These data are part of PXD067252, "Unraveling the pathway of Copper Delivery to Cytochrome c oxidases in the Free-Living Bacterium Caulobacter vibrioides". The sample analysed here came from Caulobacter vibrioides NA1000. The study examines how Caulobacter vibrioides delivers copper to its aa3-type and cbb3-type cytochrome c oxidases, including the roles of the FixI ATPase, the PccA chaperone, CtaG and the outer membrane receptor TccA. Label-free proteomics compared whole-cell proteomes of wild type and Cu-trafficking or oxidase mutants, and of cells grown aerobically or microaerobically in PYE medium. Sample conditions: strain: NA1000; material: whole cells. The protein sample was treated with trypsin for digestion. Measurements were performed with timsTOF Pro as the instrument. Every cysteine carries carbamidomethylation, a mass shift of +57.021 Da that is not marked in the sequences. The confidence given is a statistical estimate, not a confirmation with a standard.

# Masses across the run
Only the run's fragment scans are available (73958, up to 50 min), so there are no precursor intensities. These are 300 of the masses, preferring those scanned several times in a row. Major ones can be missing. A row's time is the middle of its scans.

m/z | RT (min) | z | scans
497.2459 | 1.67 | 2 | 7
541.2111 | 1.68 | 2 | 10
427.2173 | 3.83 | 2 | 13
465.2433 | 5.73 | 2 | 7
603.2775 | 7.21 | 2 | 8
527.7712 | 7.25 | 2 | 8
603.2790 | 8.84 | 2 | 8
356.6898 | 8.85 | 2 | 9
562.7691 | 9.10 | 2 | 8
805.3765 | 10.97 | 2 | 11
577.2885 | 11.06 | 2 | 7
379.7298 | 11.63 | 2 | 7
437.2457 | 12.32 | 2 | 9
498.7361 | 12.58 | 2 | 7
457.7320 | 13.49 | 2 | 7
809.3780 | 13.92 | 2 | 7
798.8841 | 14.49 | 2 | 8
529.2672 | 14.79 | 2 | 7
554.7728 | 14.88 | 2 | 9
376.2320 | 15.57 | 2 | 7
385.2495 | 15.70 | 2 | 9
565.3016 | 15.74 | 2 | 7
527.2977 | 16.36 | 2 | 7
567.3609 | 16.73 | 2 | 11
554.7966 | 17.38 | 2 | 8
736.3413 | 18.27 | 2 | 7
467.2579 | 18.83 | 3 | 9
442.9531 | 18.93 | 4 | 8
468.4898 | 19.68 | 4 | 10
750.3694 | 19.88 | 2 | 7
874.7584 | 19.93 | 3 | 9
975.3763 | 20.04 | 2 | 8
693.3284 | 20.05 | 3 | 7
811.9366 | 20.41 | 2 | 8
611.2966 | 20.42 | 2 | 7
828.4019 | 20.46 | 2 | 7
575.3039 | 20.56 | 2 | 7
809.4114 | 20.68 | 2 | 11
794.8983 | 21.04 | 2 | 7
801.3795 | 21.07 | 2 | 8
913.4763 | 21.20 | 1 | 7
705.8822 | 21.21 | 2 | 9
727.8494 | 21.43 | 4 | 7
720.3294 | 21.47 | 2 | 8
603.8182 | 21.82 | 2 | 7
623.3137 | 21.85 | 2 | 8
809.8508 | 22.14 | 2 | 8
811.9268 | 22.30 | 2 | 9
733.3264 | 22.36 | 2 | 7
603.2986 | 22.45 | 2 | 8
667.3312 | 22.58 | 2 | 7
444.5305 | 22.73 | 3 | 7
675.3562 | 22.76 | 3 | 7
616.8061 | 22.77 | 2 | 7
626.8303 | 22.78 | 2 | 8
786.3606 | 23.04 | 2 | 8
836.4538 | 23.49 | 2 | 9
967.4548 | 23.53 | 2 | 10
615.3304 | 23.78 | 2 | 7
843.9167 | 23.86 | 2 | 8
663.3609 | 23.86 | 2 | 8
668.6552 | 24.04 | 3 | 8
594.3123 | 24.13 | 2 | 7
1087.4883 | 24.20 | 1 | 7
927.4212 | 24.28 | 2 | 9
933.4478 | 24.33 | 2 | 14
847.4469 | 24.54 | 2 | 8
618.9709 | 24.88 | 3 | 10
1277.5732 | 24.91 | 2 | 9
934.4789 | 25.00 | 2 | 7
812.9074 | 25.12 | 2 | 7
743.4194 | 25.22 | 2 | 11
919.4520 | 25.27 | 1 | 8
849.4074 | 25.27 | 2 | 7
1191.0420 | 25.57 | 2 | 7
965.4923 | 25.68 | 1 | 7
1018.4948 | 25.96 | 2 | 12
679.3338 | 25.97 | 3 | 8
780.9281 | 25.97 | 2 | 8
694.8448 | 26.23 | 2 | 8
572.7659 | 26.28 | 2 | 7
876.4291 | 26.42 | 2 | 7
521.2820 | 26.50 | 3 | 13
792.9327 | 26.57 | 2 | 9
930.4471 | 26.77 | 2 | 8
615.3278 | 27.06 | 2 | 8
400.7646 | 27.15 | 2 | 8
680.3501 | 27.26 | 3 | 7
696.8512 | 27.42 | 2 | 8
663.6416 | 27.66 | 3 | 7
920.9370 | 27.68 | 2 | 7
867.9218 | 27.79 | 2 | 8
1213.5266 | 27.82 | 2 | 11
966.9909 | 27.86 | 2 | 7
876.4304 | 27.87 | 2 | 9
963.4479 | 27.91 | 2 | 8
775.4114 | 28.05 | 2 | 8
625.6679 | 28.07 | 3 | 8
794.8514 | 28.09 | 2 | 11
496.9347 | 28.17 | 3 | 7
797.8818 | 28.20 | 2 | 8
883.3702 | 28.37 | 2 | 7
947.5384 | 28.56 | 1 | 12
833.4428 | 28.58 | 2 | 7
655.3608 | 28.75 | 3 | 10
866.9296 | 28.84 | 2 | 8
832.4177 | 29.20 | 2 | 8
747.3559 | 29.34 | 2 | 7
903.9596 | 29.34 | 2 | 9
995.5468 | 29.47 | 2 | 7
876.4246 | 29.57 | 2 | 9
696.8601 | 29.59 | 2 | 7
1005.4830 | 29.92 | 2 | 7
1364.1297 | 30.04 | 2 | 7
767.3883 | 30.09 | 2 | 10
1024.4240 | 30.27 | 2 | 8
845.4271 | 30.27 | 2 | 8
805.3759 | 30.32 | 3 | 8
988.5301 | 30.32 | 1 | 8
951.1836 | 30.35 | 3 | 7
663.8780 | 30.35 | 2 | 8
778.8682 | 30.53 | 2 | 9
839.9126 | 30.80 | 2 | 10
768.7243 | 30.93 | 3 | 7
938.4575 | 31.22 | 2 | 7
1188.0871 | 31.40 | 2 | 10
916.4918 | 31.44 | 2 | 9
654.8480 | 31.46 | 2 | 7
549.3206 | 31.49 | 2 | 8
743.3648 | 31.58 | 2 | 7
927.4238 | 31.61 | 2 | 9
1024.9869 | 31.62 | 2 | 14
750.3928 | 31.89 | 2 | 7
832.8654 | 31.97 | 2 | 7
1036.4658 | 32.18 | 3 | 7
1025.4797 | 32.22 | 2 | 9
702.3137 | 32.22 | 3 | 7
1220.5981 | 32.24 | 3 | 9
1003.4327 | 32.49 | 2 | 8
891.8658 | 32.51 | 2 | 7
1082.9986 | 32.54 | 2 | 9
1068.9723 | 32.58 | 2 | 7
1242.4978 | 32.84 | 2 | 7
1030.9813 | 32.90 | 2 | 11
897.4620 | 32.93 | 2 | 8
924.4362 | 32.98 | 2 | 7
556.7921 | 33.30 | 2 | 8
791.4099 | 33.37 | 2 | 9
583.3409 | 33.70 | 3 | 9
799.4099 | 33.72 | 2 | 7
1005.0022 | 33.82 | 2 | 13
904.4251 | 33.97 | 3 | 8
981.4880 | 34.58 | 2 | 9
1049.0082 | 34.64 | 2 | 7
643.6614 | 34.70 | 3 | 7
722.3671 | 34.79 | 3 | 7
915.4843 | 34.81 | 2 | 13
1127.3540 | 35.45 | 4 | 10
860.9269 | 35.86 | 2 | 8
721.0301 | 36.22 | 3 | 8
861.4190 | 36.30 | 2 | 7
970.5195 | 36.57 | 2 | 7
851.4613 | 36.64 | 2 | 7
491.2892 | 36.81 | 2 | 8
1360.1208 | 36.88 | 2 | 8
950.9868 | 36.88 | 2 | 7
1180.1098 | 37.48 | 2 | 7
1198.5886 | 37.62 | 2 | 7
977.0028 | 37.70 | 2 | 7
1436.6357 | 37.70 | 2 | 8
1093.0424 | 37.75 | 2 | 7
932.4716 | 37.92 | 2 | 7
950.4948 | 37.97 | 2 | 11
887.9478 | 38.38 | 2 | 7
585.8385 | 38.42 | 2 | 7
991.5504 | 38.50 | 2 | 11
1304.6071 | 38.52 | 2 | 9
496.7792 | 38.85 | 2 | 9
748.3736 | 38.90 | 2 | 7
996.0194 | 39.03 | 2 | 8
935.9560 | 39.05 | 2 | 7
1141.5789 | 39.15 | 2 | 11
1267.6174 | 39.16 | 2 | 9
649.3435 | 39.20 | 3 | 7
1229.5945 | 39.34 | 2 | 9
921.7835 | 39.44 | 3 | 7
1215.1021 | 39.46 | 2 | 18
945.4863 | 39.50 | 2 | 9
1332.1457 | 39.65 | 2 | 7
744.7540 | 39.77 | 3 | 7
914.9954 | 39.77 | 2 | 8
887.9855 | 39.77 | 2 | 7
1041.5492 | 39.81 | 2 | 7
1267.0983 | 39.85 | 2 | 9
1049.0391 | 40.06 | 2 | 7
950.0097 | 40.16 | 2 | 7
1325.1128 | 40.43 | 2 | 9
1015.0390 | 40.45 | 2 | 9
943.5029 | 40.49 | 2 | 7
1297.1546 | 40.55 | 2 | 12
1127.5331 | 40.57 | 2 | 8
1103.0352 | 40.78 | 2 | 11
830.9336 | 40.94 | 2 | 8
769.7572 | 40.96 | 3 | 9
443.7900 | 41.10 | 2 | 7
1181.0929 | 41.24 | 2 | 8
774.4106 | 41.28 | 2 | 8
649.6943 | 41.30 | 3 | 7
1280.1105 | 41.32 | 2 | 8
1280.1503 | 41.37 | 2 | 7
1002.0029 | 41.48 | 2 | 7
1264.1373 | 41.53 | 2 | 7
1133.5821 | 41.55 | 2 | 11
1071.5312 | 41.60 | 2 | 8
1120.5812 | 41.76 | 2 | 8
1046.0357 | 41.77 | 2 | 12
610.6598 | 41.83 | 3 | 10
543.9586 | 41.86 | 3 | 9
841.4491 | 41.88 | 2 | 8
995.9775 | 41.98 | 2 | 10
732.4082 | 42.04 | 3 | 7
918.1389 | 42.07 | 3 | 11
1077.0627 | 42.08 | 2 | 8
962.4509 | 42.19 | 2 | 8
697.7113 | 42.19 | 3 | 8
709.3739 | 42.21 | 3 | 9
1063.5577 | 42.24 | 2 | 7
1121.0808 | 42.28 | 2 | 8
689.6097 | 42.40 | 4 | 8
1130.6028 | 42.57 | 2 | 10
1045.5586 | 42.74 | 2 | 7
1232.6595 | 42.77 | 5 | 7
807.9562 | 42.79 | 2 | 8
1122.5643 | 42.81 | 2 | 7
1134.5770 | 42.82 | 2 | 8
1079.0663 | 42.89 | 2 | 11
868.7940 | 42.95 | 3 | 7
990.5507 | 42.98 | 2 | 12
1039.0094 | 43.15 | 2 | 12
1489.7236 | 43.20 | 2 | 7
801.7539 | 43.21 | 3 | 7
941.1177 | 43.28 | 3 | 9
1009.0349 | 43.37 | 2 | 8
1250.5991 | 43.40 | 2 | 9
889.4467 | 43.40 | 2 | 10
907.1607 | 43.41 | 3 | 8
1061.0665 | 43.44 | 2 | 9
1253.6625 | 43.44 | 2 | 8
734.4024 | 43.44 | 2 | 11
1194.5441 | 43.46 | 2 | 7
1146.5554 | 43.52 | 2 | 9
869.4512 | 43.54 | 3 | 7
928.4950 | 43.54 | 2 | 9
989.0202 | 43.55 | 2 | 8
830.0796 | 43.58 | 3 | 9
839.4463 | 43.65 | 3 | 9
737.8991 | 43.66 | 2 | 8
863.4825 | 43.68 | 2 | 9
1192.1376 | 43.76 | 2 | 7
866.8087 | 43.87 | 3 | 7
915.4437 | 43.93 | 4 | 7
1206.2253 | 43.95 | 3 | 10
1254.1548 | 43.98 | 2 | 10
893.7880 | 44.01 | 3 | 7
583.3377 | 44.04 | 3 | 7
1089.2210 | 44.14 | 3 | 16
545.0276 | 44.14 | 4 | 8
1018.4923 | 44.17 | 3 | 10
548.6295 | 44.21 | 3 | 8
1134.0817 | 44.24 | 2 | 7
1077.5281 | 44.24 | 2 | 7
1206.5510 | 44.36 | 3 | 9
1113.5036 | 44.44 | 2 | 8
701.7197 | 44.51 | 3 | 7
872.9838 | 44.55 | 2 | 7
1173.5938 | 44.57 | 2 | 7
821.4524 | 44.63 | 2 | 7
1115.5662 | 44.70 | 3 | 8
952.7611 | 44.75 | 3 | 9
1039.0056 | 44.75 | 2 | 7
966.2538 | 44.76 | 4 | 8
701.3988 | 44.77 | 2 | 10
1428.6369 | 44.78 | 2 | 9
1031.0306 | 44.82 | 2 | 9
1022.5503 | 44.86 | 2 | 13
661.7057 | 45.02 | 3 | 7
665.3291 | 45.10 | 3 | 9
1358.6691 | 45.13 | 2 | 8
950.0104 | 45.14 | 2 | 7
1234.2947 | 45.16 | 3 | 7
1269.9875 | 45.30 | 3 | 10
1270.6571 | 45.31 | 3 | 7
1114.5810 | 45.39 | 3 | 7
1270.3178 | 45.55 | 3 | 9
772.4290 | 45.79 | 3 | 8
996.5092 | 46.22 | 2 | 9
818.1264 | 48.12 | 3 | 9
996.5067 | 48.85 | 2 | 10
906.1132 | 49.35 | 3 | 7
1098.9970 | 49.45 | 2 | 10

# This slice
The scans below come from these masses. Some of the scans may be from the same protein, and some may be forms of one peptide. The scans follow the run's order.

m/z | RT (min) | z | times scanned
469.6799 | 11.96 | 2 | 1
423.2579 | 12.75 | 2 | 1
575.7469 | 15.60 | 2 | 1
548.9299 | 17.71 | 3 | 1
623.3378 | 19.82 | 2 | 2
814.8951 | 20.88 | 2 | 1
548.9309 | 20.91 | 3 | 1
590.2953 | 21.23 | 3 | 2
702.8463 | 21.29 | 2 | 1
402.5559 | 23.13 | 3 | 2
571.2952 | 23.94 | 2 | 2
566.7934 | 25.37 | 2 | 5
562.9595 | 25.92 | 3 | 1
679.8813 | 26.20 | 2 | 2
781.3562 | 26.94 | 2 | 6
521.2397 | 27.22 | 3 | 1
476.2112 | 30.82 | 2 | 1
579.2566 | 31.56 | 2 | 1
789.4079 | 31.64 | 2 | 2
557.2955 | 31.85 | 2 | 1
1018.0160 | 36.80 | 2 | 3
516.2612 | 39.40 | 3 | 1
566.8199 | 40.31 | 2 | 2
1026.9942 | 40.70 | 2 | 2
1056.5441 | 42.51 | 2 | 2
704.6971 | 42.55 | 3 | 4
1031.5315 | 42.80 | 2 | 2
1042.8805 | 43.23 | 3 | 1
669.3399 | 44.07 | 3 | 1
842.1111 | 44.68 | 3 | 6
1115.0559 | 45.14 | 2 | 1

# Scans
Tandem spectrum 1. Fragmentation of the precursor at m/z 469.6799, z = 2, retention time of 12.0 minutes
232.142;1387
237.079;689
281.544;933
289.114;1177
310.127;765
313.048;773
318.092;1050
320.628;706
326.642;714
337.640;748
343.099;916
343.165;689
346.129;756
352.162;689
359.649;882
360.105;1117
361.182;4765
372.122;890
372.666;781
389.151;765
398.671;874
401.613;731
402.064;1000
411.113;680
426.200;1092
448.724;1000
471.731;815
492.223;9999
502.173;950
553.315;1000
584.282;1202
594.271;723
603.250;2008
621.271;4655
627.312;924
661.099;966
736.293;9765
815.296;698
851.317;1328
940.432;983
Candidate sequences: {"SDDEMEGR": "very high, 99%"}
Fragment ions: 232.142 (y2); 361.182 (y3); 492.223 (y4); 621.271 (y5); 736.293 (y6); 851.317 (y7); 318.092 (b3); 603.250 (y5-18); 359.649 (y6-18(2+)); 360.105 (internal DDE)

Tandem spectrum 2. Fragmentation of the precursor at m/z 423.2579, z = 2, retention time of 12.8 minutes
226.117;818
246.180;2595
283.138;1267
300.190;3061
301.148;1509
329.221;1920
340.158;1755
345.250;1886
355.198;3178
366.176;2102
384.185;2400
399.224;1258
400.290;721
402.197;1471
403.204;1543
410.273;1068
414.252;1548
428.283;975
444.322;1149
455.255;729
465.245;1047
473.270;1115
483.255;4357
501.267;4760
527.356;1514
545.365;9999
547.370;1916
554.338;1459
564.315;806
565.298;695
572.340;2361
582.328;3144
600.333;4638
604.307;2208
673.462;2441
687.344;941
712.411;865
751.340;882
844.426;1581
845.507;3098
Candidate sequences: {"GDKTVVVK": "very high, 99%"}
Fragment ions: 246.180 (y2); 345.250 (y3); 444.322 (y4); 545.365 (y5); 673.462 (y6); 301.148 (b3); 402.197 (b4); 501.267 (b5); 600.333 (b6); 527.356 (y5-18); 283.138 (b3-18); 384.185 (b4-18); 483.255 (b5-18); 582.328 (b6-18); 473.270 (a5); 572.340 (a6); 414.252 (precursor-18(2+)); 845.507 (precursor); 300.190 (internal TVV); 329.221 (internal KTV); 428.283 (internal KTVV)

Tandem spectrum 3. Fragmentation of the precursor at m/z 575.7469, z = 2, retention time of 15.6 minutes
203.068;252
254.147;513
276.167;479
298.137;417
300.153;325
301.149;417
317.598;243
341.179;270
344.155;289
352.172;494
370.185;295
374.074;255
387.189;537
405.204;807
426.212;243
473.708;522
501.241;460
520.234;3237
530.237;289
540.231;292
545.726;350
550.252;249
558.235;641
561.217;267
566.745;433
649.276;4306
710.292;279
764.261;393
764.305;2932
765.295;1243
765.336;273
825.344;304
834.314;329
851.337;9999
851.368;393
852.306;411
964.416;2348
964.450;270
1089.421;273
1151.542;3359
Candidate sequences: {"ADLSDEDETR": "very high, 99%"}
Fragment ions: 276.167 (y2); 405.204 (y3); 520.234 (y4); 649.276 (y5); 764.305 (y6); 851.337 (y7); 964.416 (y8); 540.231 (y9(2+)); 300.153 (b3); 387.189 (b4); 834.314 (y7-17); 473.708 (y8-18(2+)); 566.745 (precursor-18(2+))

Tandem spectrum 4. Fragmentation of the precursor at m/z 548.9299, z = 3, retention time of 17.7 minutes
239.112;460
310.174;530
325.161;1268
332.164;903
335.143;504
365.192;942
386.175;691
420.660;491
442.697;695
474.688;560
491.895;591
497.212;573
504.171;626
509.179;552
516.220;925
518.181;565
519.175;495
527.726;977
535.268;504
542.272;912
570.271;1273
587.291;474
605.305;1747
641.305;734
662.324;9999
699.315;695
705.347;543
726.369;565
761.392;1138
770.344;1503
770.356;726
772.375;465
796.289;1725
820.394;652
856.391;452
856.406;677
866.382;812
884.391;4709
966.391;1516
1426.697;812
Candidate sequences: {"AM(ox)THIAENVGGTHYK": "very high, 99%"}
Fragment ions: 310.174 (y2); 605.305 (y5); 662.324 (y6); 761.392 (y7); 1426.697 (y13); 570.271 (b5); 641.305 (b6); 770.344 (b7); 884.391 (b8); 442.697 (b8(2+)); 587.291 (y5-18); 705.347 (y13-17(2+)); 820.394 (b8-64); 866.382 (b8-18); 542.272 (a5); 856.391 (a8); 239.112 (internal TH)

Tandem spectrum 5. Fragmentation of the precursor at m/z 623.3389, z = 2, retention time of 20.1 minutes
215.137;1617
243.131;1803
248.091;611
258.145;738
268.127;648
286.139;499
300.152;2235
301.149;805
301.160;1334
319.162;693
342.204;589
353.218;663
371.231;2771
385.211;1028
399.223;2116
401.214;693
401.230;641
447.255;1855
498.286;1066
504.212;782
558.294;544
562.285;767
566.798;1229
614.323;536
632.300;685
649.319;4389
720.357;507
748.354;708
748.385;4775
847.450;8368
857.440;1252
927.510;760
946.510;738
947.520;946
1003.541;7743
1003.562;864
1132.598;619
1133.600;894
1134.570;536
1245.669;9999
Candidate sequences: {"LEGVVVSDKGDK": "very high, 99%"}
Fragment ions: 319.162 (y3); 447.255 (y4); 562.285 (y5); 649.319 (y6); 748.385 (y7); 847.450 (y8); 946.510 (y9); 1003.541 (y10); 1132.598 (y11); 566.798 (y11(2+)); 243.131 (b2); 300.152 (b3); 399.223 (b4); 498.286 (b5); 927.510 (b9); 301.149 (y3-18); 632.300 (y6-17); 215.137 (a2); 371.231 (a4); 614.323 (precursor-18(2+)); 1245.669 (precursor); 268.127 (internal EGV-18); 286.139 (internal EGV)

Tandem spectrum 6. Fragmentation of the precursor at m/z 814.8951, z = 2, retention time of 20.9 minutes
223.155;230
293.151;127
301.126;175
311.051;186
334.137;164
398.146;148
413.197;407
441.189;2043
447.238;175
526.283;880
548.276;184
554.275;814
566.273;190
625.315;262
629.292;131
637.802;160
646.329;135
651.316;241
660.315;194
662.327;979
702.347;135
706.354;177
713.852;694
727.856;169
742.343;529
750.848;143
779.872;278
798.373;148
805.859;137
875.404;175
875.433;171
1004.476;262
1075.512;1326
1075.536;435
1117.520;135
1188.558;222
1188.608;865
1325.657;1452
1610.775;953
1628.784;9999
Compared with scan 4, this peptide measures about 15.99 Da lighter. The peaks in common include scan 4's y6. Shifted by that mass: that scan's b5 to 554.275, b6 to 625.315.
Candidate sequences: {"AMTHIAENVGGTHYK": "very high, 99%"}
Fragment ions: 447.238 (y3); 548.276 (y4); 662.327 (y6); 875.433 (y8); 1004.476 (y9); 1075.512 (y10); 1188.608 (y11); 1325.657 (y12); 713.852 (y13(2+)); 441.189 (b4); 554.275 (b5); 625.315 (b6); 660.315 (b13(2+)); 293.151 (y2-17); 651.316 (b13-18(2+)); 413.197 (a4); 526.283 (a5); 1628.784 (precursor)

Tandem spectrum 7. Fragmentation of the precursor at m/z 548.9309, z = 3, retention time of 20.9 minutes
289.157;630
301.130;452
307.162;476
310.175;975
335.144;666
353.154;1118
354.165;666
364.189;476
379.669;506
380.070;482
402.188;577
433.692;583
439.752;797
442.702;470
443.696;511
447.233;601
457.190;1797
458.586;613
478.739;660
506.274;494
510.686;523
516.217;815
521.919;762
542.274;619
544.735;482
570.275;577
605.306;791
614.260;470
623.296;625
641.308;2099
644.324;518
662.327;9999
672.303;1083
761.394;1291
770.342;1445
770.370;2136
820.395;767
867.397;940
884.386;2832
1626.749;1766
The same precursor as scan 4, but 3 min later. Recurring here: that scan's b6, b7, b8, b8(2+), y2, y5, y6 and y7.
Candidate sequences: {"AM(ox)THIAENVGGTHYK": "very high, 99%"}
Fragment ions: 310.175 (y2); 447.233 (y3); 605.306 (y5); 662.327 (y6); 761.394 (y7); 457.190 (b4); 570.275 (b5); 641.308 (b6); 770.342 (b7); 884.386 (b8); 442.702 (b8(2+)); 644.324 (y6-18); 506.274 (b5-64); 623.296 (b6-18); 820.395 (b8-64); 433.692 (b8-18(2+)); 542.274 (a5); 301.130 (internal HY); 353.154 (internal GGTH)

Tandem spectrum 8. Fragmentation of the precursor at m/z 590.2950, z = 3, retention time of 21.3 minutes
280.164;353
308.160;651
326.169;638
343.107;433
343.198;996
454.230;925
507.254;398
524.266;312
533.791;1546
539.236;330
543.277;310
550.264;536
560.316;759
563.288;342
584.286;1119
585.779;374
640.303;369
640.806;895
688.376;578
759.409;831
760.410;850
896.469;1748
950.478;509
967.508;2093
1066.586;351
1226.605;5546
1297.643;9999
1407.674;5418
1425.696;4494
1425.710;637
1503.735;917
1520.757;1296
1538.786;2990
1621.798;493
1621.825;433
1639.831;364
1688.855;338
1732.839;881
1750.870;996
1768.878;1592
Candidate sequences: {"ETLQACVAHAQEAGRK": "very high, 99%"}
Fragment ions: 560.316 (y5); 688.376 (y6); 759.409 (y7); 896.469 (y8); 967.508 (y9); 533.791 (y10(2+)); 1226.605 (y11); 1297.643 (y12); 1425.696 (y13); 1538.786 (y14); 1639.831 (y15); 543.277 (b5); 950.478 (y9-17); 640.806 (y12-17(2+)); 1621.825 (y15-18); 326.169 (b3-18); 454.230 (b4-18); 1768.878 (precursor); 343.198 (internal TLQ)

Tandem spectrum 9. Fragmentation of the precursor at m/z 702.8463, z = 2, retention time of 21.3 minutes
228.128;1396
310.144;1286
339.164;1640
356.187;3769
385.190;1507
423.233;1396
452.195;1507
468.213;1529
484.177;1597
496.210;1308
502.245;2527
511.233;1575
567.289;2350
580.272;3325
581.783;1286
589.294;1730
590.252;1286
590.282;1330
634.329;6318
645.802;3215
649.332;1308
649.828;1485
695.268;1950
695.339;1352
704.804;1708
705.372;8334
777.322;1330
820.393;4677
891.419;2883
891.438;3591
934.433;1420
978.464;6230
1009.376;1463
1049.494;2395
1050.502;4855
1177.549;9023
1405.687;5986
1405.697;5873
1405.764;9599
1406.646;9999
Candidate sequences: {"VQQASADAPNTFR": "very high, 99%"}
Fragment ions: 423.233 (y3); 634.329 (y5); 705.372 (y6); 820.393 (y7); 891.438 (y8); 978.464 (y9); 1049.494 (y10); 1177.549 (y11); 589.294 (y11(2+)); 356.187 (b3); 580.272 (y11-18(2+)); 339.164 (b3-17); 567.289 (b6-18)

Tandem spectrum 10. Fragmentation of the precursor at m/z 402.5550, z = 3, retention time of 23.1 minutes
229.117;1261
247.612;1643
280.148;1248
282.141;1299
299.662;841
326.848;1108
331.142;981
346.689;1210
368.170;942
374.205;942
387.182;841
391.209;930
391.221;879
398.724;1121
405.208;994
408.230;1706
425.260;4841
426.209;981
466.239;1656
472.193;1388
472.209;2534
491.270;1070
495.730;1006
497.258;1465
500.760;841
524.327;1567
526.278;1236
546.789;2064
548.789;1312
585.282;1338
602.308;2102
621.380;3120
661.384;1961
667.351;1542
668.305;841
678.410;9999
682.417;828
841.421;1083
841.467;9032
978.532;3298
Candidate sequences: {"IGGHYGPVHLR": "very high, 99%"}
Fragment ions: 425.260 (y3); 524.327 (y4); 621.380 (y5); 678.410 (y6); 841.467 (y7); 978.532 (y8); 326.848 (y8(3+)); 546.789 (y10(2+)); 585.282 (b6); 391.209 (b8(2+)); 408.230 (y3-17); 661.384 (y6-17)

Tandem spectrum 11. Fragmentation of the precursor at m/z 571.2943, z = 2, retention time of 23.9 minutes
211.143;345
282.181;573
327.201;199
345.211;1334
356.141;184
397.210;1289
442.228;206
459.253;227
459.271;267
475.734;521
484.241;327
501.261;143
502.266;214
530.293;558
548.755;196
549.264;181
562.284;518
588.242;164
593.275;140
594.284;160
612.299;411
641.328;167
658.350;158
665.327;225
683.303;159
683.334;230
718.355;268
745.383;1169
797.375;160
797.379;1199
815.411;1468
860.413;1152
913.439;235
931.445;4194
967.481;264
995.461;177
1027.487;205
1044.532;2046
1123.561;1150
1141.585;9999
Candidate sequences: {"PLADSQANPTK": "very high, 99%"}
Fragment ions: 345.211 (y3); 459.253 (y4); 530.293 (y5); 658.350 (y6); 745.383 (y7); 860.413 (y8); 931.445 (y9); 1044.532 (y10); 211.143 (b2); 282.181 (b3); 397.210 (b4); 484.241 (b5); 612.299 (b6); 683.334 (b7); 797.379 (b8); 327.201 (y3-18); 442.228 (y4-17); 641.328 (y6-17); 913.439 (y9-18); 594.284 (b6-18); 665.327 (b7-18); 562.284 (precursor-18(2+)); 1141.585 (precursor)

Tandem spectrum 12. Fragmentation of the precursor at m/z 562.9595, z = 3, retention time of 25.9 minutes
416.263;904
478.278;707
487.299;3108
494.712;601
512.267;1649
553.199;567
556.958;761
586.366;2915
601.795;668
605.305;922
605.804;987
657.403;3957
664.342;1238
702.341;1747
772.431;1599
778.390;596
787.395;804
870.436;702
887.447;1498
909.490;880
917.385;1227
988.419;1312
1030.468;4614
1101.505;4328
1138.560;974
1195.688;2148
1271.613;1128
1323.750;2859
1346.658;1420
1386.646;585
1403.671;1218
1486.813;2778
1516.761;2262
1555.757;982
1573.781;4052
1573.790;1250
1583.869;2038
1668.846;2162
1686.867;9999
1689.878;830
Candidate sequences: {"LGLGHADNHDAVALGAR": "very high, 99%"}
Fragment ions: 416.263 (y4); 487.299 (y5); 586.366 (y6); 657.403 (y7); 772.431 (y8); 909.490 (y9); 512.267 (y10(2+)); 1138.560 (y11); 605.305 (y12(2+)); 1346.658 (y13); 1403.671 (y14); 702.341 (y14(2+)); 1516.761 (y15); 1573.781 (y16); 787.395 (y16(2+)); 478.278 (b5); 664.342 (b7); 778.390 (b8); 1030.468 (b10); 1101.505 (b11); 1271.613 (b13); 1386.646 (y14-17); 1555.757 (y16-18); 556.958 (precursor-18(3+)); 1686.867 (precursor); 605.804 (y12(2+) 13C)
Another precursor seems to contribute: TPYQGGTPRPILQTR, 3+, precursor 562.31. Ions: 1195.688 (y11); 1323.750 (y12); 1486.813 (y13); 1583.869 (y14)

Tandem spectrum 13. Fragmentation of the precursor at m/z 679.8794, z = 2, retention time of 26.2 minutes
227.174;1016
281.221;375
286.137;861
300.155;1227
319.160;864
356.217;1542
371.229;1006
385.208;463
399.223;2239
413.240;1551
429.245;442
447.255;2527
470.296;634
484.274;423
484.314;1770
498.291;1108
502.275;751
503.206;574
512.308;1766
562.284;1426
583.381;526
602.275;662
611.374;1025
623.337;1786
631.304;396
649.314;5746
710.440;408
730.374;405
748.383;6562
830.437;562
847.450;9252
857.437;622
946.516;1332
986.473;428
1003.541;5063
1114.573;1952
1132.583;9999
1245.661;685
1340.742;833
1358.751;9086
Relative to scan 5, this peptide measures about 113.08 Da heavier. Shared peaks include scan 5's y4, y5, y6, y7, y8, y9, y10 and y11. Moved by the same mass, divided by the ion's charge: that scan's b2 to 356.217 (b3 here), b3 to 413.240 (b4 here), b4 to 512.308 (b5 here), b5 to 611.374 (b6 here), y11(2+) to 623.337 (y12(2+) here).
Candidate sequences: {"ILEGVVVSDKGDK": "very high, 99%"}
Fragment ions: 319.160 (y3); 447.255 (y4); 562.284 (y5); 649.314 (y6); 748.383 (y7); 847.450 (y8); 946.516 (y9); 1003.541 (y10); 502.275 (y10(2+)); 1132.583 (y11); 1245.661 (y12); 623.337 (y12(2+)); 227.174 (b2); 356.217 (b3); 413.240 (b4); 512.308 (b5); 611.374 (b6); 710.440 (b7); 429.245 (y4-18); 631.304 (y6-18); 730.374 (y7-18); 1114.573 (y11-18); 484.314 (a5); 583.381 (a6); 1358.751 (precursor); 286.137 (internal EGV); 300.155 (internal LEG); 385.208 (internal EGVV); 399.223 (internal LEGV)

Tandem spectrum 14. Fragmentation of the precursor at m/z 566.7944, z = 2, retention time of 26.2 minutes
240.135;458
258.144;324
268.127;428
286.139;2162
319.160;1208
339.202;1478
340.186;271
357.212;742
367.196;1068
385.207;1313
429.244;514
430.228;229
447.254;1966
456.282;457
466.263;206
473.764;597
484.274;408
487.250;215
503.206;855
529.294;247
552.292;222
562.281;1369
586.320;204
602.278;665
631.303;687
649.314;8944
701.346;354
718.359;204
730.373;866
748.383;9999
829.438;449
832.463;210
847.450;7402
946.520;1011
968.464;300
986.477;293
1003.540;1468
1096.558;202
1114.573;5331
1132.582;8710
Compared with scan 5, the neutral mass is about 113.09 Da lighter. The peaks in common include that scan's y3, y4, y5, y6, y7, y8, y9 and y10. Moved by the same mass: that scan's b4 to 286.139 (b3 here), b5 to 385.207 (b4 here).
Candidate sequences: {"EGVVVSDKGDK": "very high, 99%"}
Fragment ions: 319.160 (y3); 447.254 (y4); 562.281 (y5); 649.314 (y6); 748.383 (y7); 847.450 (y8); 946.520 (y9); 473.764 (y9(2+)); 1003.540 (y10); 286.139 (b3); 385.207 (b4); 484.274 (b5); 986.477 (b10); 429.244 (y4-18); 430.228 (y4-17); 631.303 (y6-18); 730.373 (y7-18); 829.438 (y8-18); 268.127 (b3-18); 367.196 (b4-18); 466.263 (b5-18); 968.464 (b10-18); 258.144 (a3); 357.212 (a4); 456.282 (a5); 1132.582 (precursor)

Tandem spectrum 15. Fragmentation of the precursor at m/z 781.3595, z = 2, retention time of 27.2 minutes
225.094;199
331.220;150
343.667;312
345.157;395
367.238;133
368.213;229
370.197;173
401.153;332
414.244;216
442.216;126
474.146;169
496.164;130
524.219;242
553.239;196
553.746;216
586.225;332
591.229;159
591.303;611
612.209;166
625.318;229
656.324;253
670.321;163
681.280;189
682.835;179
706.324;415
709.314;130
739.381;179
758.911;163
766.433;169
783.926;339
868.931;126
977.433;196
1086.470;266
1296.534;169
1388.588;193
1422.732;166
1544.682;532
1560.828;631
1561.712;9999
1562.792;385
Candidate sequences: {"AICIGPEDDMERR": "high, 90%"}
Fragment ions: 331.220 (y2); 591.303 (y4); 706.324 (y5); 345.157 (b3); 1086.470 (y9-18); 1561.712 (precursor)

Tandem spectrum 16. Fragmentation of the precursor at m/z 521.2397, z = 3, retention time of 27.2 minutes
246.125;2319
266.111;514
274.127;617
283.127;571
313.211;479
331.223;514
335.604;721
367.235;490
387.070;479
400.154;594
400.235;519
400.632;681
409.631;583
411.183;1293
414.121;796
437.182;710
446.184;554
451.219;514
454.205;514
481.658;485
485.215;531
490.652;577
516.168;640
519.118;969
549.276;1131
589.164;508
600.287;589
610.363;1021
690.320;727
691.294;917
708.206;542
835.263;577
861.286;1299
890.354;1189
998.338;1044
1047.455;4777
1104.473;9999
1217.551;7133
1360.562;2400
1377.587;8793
Candidate sequences: {"AICIGPEDDMERR": "very high, 99%"}
Fragment ions: 331.223 (y2); 411.183 (y6(2+)); 1047.455 (y8); 1104.473 (y9); 1217.551 (y10); 1377.587 (y11); 313.211 (y2-18); 1360.562 (y11-17)

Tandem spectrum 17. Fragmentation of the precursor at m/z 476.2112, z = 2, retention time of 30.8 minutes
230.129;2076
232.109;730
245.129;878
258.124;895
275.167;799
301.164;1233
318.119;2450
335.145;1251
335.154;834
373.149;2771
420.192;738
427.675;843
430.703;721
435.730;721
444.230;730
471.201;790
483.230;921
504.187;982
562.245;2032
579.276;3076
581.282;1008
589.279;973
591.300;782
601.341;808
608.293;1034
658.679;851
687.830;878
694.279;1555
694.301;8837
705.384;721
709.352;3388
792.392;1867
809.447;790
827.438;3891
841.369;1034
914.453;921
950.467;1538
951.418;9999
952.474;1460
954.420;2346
Candidate sequences: no reliable match

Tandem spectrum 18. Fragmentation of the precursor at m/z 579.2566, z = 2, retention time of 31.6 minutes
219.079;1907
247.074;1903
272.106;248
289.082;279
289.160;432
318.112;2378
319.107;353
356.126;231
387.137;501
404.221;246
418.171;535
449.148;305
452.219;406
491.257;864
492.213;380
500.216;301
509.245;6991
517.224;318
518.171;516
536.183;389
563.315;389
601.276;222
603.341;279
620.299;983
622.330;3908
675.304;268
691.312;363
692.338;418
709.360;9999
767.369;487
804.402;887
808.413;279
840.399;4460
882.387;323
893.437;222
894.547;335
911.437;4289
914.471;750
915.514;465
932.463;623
Candidate sequences: {"DMAMSLGYNR": "very high, 99%"}
Fragment ions: 289.160 (y2); 452.219 (y3); 509.245 (y4); 622.330 (y5); 709.360 (y6); 840.399 (y7); 911.437 (y8); 247.074 (b2); 318.112 (b3); 449.148 (b4); 536.183 (b5); 492.213 (y4-17); 692.338 (y6-17); 518.171 (b5-18); 219.079 (a2)

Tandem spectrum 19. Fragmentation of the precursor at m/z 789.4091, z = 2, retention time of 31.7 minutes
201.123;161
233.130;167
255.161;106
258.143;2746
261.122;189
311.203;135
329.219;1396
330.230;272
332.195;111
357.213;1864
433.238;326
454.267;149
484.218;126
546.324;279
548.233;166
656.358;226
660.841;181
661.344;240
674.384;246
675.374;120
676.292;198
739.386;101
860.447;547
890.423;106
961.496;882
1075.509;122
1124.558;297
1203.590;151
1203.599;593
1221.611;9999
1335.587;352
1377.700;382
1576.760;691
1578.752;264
Candidate sequences: {"TVGVPYTADQITNAK": "very high, 99%"}
Fragment ions: 332.195 (y3); 433.238 (y4); 546.324 (y5); 674.384 (y6); 860.447 (y8); 961.496 (y9); 1124.558 (y10); 1221.611 (y11); 660.841 (y12(2+)); 1377.700 (y13); 201.123 (b2); 258.143 (b3); 357.213 (b4); 454.267 (b5); 1203.599 (y11-18); 329.219 (a4); 233.130 (internal PY-28); 261.122 (internal PY); 548.233 (internal PYTAD); 676.292 (internal PYTADQ); 661.344 (y12(2+) 13C)

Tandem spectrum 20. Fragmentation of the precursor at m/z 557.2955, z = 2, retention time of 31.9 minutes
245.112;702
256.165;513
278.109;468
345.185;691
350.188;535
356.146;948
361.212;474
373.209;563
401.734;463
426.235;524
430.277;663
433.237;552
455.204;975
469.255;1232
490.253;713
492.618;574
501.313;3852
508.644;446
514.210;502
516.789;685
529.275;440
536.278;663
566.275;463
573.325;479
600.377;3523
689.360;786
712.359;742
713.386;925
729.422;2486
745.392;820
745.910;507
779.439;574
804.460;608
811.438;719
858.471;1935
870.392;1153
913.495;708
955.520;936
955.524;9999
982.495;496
Candidate sequences: {"ASPEEVAAALR": "very high, 99%"}
Fragment ions: 430.277 (y4); 501.313 (y5); 600.377 (y6); 729.422 (y7); 858.471 (y8); 955.520 (y9); 514.210 (b5); 469.255 (y9-18(2+)); 256.165 (internal AAL); 356.146 (internal PEE)

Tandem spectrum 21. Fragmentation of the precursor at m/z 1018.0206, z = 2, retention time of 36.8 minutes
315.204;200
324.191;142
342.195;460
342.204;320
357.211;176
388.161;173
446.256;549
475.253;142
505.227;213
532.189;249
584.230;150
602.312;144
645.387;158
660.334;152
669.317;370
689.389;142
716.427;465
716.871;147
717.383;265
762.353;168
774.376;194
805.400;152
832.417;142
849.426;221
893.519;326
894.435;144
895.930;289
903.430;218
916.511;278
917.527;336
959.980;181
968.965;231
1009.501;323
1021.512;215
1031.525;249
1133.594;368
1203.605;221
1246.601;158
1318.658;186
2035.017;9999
Candidate sequences: {"VIEFDLDATDAEAAKAEVK": "high, 90%"}
Fragment ions: 446.256 (y4); 645.387 (y6); 716.427 (y7); 916.511 (y9); 1031.525 (y10); 1203.605 (y12); 602.312 (y12(2+)); 1318.658 (y13); 342.204 (b3); 717.383 (b6); 832.417 (b7); 903.430 (b8); 357.211 (y3-18); 959.980 (y18-17(2+)); 324.191 (b3-18); 689.389 (a6); 1009.501 (precursor-17(2+)); 2035.017 (precursor); 505.227 (internal IEFD)

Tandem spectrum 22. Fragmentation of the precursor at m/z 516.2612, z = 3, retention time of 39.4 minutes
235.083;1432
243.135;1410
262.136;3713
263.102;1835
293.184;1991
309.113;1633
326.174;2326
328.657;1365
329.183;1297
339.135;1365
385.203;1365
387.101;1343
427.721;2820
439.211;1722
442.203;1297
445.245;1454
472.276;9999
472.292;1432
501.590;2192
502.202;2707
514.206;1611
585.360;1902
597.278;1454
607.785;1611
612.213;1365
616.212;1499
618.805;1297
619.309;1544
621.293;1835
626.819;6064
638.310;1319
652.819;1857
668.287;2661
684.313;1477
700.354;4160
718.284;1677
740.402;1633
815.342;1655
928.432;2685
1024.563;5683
Candidate sequences: {"FFDNHGLMLPIDK": "very high, 99%"}
Fragment ions: 262.136 (y2); 472.276 (y4); 585.360 (y5); 293.184 (y5(2+)); 626.819 (y11(2+)); 700.354 (y12(2+)); 439.211 (internal HGLM); 514.206 (internal FDNH)

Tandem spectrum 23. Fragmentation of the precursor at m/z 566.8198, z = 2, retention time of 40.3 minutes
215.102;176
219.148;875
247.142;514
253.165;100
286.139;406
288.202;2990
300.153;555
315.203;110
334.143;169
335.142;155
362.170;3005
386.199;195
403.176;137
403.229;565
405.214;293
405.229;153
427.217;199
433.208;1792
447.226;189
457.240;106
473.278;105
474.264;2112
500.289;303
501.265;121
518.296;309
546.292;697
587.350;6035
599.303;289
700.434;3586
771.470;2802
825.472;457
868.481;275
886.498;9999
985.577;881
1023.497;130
Candidate sequences: {"FVDAIIADIR": "very high, 99%"}
Fragment ions: 288.202 (y2); 403.229 (y3); 474.264 (y4); 587.350 (y5); 700.434 (y6); 771.470 (y7); 886.498 (y8); 247.142 (b2); 362.170 (b3); 433.208 (b4); 546.292 (b5); 386.199 (y3-17); 457.240 (y4-17); 868.481 (y8-18); 219.148 (a2); 405.214 (a4); 518.296 (a5); 215.102 (internal VD); 286.139 (internal VDA); 300.153 (internal DAI)

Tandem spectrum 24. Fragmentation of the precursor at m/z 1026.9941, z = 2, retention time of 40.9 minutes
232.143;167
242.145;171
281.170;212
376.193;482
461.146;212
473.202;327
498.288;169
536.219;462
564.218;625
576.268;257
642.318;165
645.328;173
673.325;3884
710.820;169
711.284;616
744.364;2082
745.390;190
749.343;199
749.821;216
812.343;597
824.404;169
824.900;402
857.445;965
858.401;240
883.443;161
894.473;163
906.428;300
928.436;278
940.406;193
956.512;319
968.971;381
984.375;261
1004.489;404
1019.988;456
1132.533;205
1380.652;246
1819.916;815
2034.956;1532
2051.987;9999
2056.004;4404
Candidate sequences: {"MADM(ox)VFTGDLVLAPAEGSGR": "moderate, 70%", "M(ox)ADMVFTGDLVLAPAEGSGR": "very low, 30%"}
Too few site-determining ions to place the modification firmly.
Fragment ions for the leading candidate: 232.143 (y2); 376.193 (y4); 576.268 (y6); 673.325 (y7); 744.364 (y8); 857.445 (y9); 956.512 (y10); 745.390 (y15(2+)); 564.218 (b5); 711.284 (b6); 812.343 (b7); 984.375 (b9); 1380.652 (b13); 1132.533 (b11-64); 536.219 (a5)

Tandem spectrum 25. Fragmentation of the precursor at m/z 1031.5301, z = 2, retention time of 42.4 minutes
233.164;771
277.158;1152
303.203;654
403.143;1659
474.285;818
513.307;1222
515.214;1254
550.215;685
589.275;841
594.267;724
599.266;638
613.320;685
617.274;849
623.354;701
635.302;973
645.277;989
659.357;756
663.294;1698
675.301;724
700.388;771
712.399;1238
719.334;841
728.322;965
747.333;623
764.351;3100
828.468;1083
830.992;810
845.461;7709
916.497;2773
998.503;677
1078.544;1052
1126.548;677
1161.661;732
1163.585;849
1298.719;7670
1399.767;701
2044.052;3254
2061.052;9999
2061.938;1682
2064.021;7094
Candidate sequences: {"ADSEIFTPTAIAPQFVQAR": "high, 90%"}
Fragment ions: 845.461 (y7); 916.497 (y8); 1298.719 (y12); 1399.767 (y13); 700.388 (y13(2+)); 403.143 (b4); 663.294 (b6); 764.351 (b7); 635.302 (a6)

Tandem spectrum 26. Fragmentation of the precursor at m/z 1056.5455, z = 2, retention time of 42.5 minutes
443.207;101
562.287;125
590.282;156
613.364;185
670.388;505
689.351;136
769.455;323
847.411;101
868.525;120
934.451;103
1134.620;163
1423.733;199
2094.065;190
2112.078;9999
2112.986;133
Candidate sequences: {"LAEEFVSAMEHVVGPQAAVK": "high, 90%"}
Fragment ions: 613.364 (y6); 670.388 (y7); 769.455 (y8); 868.525 (y9); 1134.620 (y11); 1423.733 (y14); 443.207 (b4); 590.282 (b5); 689.351 (b6); 847.411 (b8); 562.287 (a5); 2112.078 (precursor)

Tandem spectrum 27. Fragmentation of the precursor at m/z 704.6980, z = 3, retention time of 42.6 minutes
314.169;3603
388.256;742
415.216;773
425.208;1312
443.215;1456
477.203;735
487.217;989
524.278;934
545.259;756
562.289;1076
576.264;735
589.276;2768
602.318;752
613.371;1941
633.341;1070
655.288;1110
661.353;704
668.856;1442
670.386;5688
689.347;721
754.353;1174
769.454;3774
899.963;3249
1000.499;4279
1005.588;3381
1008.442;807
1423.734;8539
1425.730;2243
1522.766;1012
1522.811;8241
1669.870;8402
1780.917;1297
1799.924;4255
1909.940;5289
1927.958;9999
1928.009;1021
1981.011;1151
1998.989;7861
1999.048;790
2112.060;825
The same neutral mass as scan 26, at another charge and at about the same time. Recurring here: that scan's b4, b6, y6, y7, y8 and y14.
Candidate sequences: {"LAEEFVSAMEHVVGPQAAVK": "very high, 99%"}
Fragment ions: 388.256 (y4); 613.371 (y6); 670.386 (y7); 769.454 (y8); 1005.588 (y10); 633.341 (y12(2+)); 668.856 (y13(2+)); 1423.734 (y14); 1522.811 (y15); 1669.870 (y16); 899.963 (y17(2+)); 1927.958 (y18); 1998.989 (y19); 314.169 (b3); 443.215 (b4); 689.347 (b6); 1780.917 (y17-18); 1909.940 (y18-18); 1981.011 (y19-18); 425.208 (b4-18); 415.216 (a4); 661.353 (a6)

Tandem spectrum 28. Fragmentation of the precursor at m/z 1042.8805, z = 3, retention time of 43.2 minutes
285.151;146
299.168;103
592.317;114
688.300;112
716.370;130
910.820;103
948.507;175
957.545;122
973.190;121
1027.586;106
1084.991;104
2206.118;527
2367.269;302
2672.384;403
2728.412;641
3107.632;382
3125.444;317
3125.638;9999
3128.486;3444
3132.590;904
Candidate sequences: {"VNAIGPGPTLPSVHQAPGEFEAEAAGVLLQR as its M+1 isotope": "low, 55%"}
Fragment ions: 1027.586 (y10); 2206.118 (y21); 2728.412 (y27); 285.151 (b3); 592.317 (b7-17); 3125.638 (precursor)

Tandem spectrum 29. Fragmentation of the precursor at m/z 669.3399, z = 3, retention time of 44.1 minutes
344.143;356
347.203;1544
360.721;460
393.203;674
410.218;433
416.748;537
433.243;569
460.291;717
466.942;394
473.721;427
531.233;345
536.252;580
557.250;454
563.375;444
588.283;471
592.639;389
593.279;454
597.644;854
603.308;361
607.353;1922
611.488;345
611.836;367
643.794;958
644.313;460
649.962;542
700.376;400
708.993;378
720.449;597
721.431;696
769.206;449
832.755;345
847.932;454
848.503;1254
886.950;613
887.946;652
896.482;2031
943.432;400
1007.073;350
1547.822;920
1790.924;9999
Candidate sequences: {"TNPFFDHAEVQLFLATR": "high, 90%"}
Fragment ions: 347.203 (y3); 460.291 (y4); 607.353 (y5); 720.449 (y6); 360.721 (y6(2+)); 848.503 (y7); 700.376 (y12(2+)); 1790.924 (y15); 597.644 (y15(3+)); 643.794 (b11(2+)); 886.950 (y15-18(2+)); 433.243 (internal FLAT)

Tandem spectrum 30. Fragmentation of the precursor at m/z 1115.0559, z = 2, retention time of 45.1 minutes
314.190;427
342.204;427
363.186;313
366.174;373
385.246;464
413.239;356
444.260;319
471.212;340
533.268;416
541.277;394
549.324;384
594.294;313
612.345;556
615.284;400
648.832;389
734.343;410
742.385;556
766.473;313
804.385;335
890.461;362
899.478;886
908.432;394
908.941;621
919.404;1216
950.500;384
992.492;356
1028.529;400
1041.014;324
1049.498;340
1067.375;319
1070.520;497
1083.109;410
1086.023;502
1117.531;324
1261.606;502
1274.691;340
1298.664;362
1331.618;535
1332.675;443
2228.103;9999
Candidate sequences: no confident match

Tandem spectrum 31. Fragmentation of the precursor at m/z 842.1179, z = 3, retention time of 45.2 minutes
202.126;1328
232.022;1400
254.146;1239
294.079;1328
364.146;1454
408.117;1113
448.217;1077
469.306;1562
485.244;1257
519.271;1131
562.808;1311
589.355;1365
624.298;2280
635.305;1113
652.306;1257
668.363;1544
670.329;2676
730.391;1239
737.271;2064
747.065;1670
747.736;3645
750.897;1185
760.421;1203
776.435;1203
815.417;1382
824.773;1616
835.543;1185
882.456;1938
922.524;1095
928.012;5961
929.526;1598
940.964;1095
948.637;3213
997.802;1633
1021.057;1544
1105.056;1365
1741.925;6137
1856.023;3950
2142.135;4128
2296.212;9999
Candidate sequences: {"DLGPTWILETGLHTGHLSAAGHLK": "low, 60%"}
Fragment ions: 1741.925 (y17); 928.012 (y18(2+)); 1021.057 (y19(2+)); 2142.135 (y20); 747.065 (y21(3+)); 2296.212 (y22); 670.329 (b6); 652.306 (b6-18)

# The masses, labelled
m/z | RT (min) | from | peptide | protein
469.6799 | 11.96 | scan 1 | SDDEMEGR | Phosphohydrolase, MutT/nudix family protein (A0A0H3CBV5)
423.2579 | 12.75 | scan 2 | GDKTVVVK | rpsQ
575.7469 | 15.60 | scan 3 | ADLSDEDETR | SDR pteridine reductase (A0A0H3C5D6)
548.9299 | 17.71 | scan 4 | AM(ox)THIAENVGGTHYK | bcerS
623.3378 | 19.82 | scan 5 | LEGVVVSDKGDK | rpsQ
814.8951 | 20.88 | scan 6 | AMTHIAENVGGTHYK | bcerS
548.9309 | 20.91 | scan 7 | AM(ox)THIAENVGGTHYK | bcerS
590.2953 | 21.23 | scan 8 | ETLQACVAHAQEAGRK | PTS system, IIA component (A0A0H3C6B5)
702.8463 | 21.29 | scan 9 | VQQASADAPNTFR | 2-keto-4-pentenoate hydratase family protein (A0A0H3C8F6)
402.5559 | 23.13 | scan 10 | IGGHYGPVHLR | Cyclase homology domain protein (A0A0H3C870)
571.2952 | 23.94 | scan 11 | PLADSQANPTK | Putative NAD(P)H nitroreductase (A0A0H3CCZ5)
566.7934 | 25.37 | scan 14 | EGVVVSDKGDK | rpsQ
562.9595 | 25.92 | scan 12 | LGLGHADNHDAVALGAR | Cyclase homology domain protein (A0A0H3C870)
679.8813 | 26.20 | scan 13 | ILEGVVVSDKGDK | rpsQ
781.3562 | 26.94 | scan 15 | AICIGPEDDMERR | PTS system, IIA component (A0A0H3C6B5)
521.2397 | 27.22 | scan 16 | AICIGPEDDMERR | PTS system, IIA component (A0A0H3C6B5)
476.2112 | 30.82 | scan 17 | no label | -
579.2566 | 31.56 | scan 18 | DMAMSLGYNR | bcerS
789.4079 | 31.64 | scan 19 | TVGVPYTADQITNAK | ccoO
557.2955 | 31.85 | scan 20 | ASPEEVAAALR | SDR pteridine reductase (A0A0H3C5D6)
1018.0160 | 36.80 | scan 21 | VIEFDLDATDAEAAKAEVK | purS
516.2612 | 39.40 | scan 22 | FFDNHGLMLPIDK | FAD dependent oxidoreductase (A0A0H3CB78)
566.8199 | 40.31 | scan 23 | FVDAIIADIR | Zn-dependent hydrolase, glyoxalase II family (A0A0H3C6Y7)
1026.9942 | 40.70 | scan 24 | MADM(ox)VFTGDLVLAPAEGSGR (site uncertain) | Zn-dependent hydrolase, glyoxalase II family (A0A0H3C6Y7)
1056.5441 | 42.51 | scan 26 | LAEEFVSAMEHVVGPQAAVK | PTS system, IIA component (A0A0H3C6B5)
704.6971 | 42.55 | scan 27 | LAEEFVSAMEHVVGPQAAVK | PTS system, IIA component (A0A0H3C6B5)
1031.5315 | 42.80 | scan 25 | ADSEIFTPTAIAPQFVQAR | 2-keto-4-pentenoate hydratase family protein (A0A0H3C8F6)
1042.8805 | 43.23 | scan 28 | VNAIGPGPTLPSVHQAPGEFEAEAAGVLLQR as its M+1 isotope (uncertain) | SDR pteridine reductase (A0A0H3C5D6), if the peptide is right
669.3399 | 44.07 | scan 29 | TNPFFDHAEVQLFLATR | bcerS
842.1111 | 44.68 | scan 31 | DLGPTWILETGLHTGHLSAAGHLK (uncertain) | Zn-dependent hydrolase, glyoxalase II family (A0A0H3C6Y7), if the peptide is right
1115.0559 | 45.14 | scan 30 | no label | -

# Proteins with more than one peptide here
- Scans 2, 5, 13 and 14: 4 peptides of Small ribosomal subunit protein uS17 (rpsQ, B8H4E3). These scans cover residues 5-22 of its 79 residues.
- Scans 3 and 20: 2 peptides of SDR pteridine reductase (CCNA_00422, A0A0H3C5D6). These scans cover residues 61-70 and 209-219 of its 250 residues. Scan 28 may belong here too.
- Scans 4, 6, 7, 18 and 29: 3 peptides of Bacterial ceramide synthase (bcerS, A0A0H3C8X0). These scans cover residues 54-70, 340-349 and 361-375 of its 384 residues.
- Scans 8, 15, 16, 26 and 27: 3 peptides of PTS system, IIA component (CCNA_00240, A0A0H3C6B5). These scans cover residues 12-44 and 107-122 of its 135 residues.
- Scans 9 and 25: 2 peptides of 2-keto-4-pentenoate hydratase family protein (CCNA_01577, A0A0H3C8F6). These scans cover residues 6-24 and 90-102 of its 272 residues.
- Scans 10 and 12: 2 peptides of Cyclase homology domain protein (CCNA_01481, A0A0H3C870). These scans cover residues 60-76 and 497-507 of its 581 residues.
- Scans 23 and 24: 2 peptides of Zn-dependent hydrolase, glyoxalase II family (CCNA_00483, A0A0H3C6Y7). These scans cover residues 49-58 and 154-173 of its 281 residues. Scan 31 may belong here too.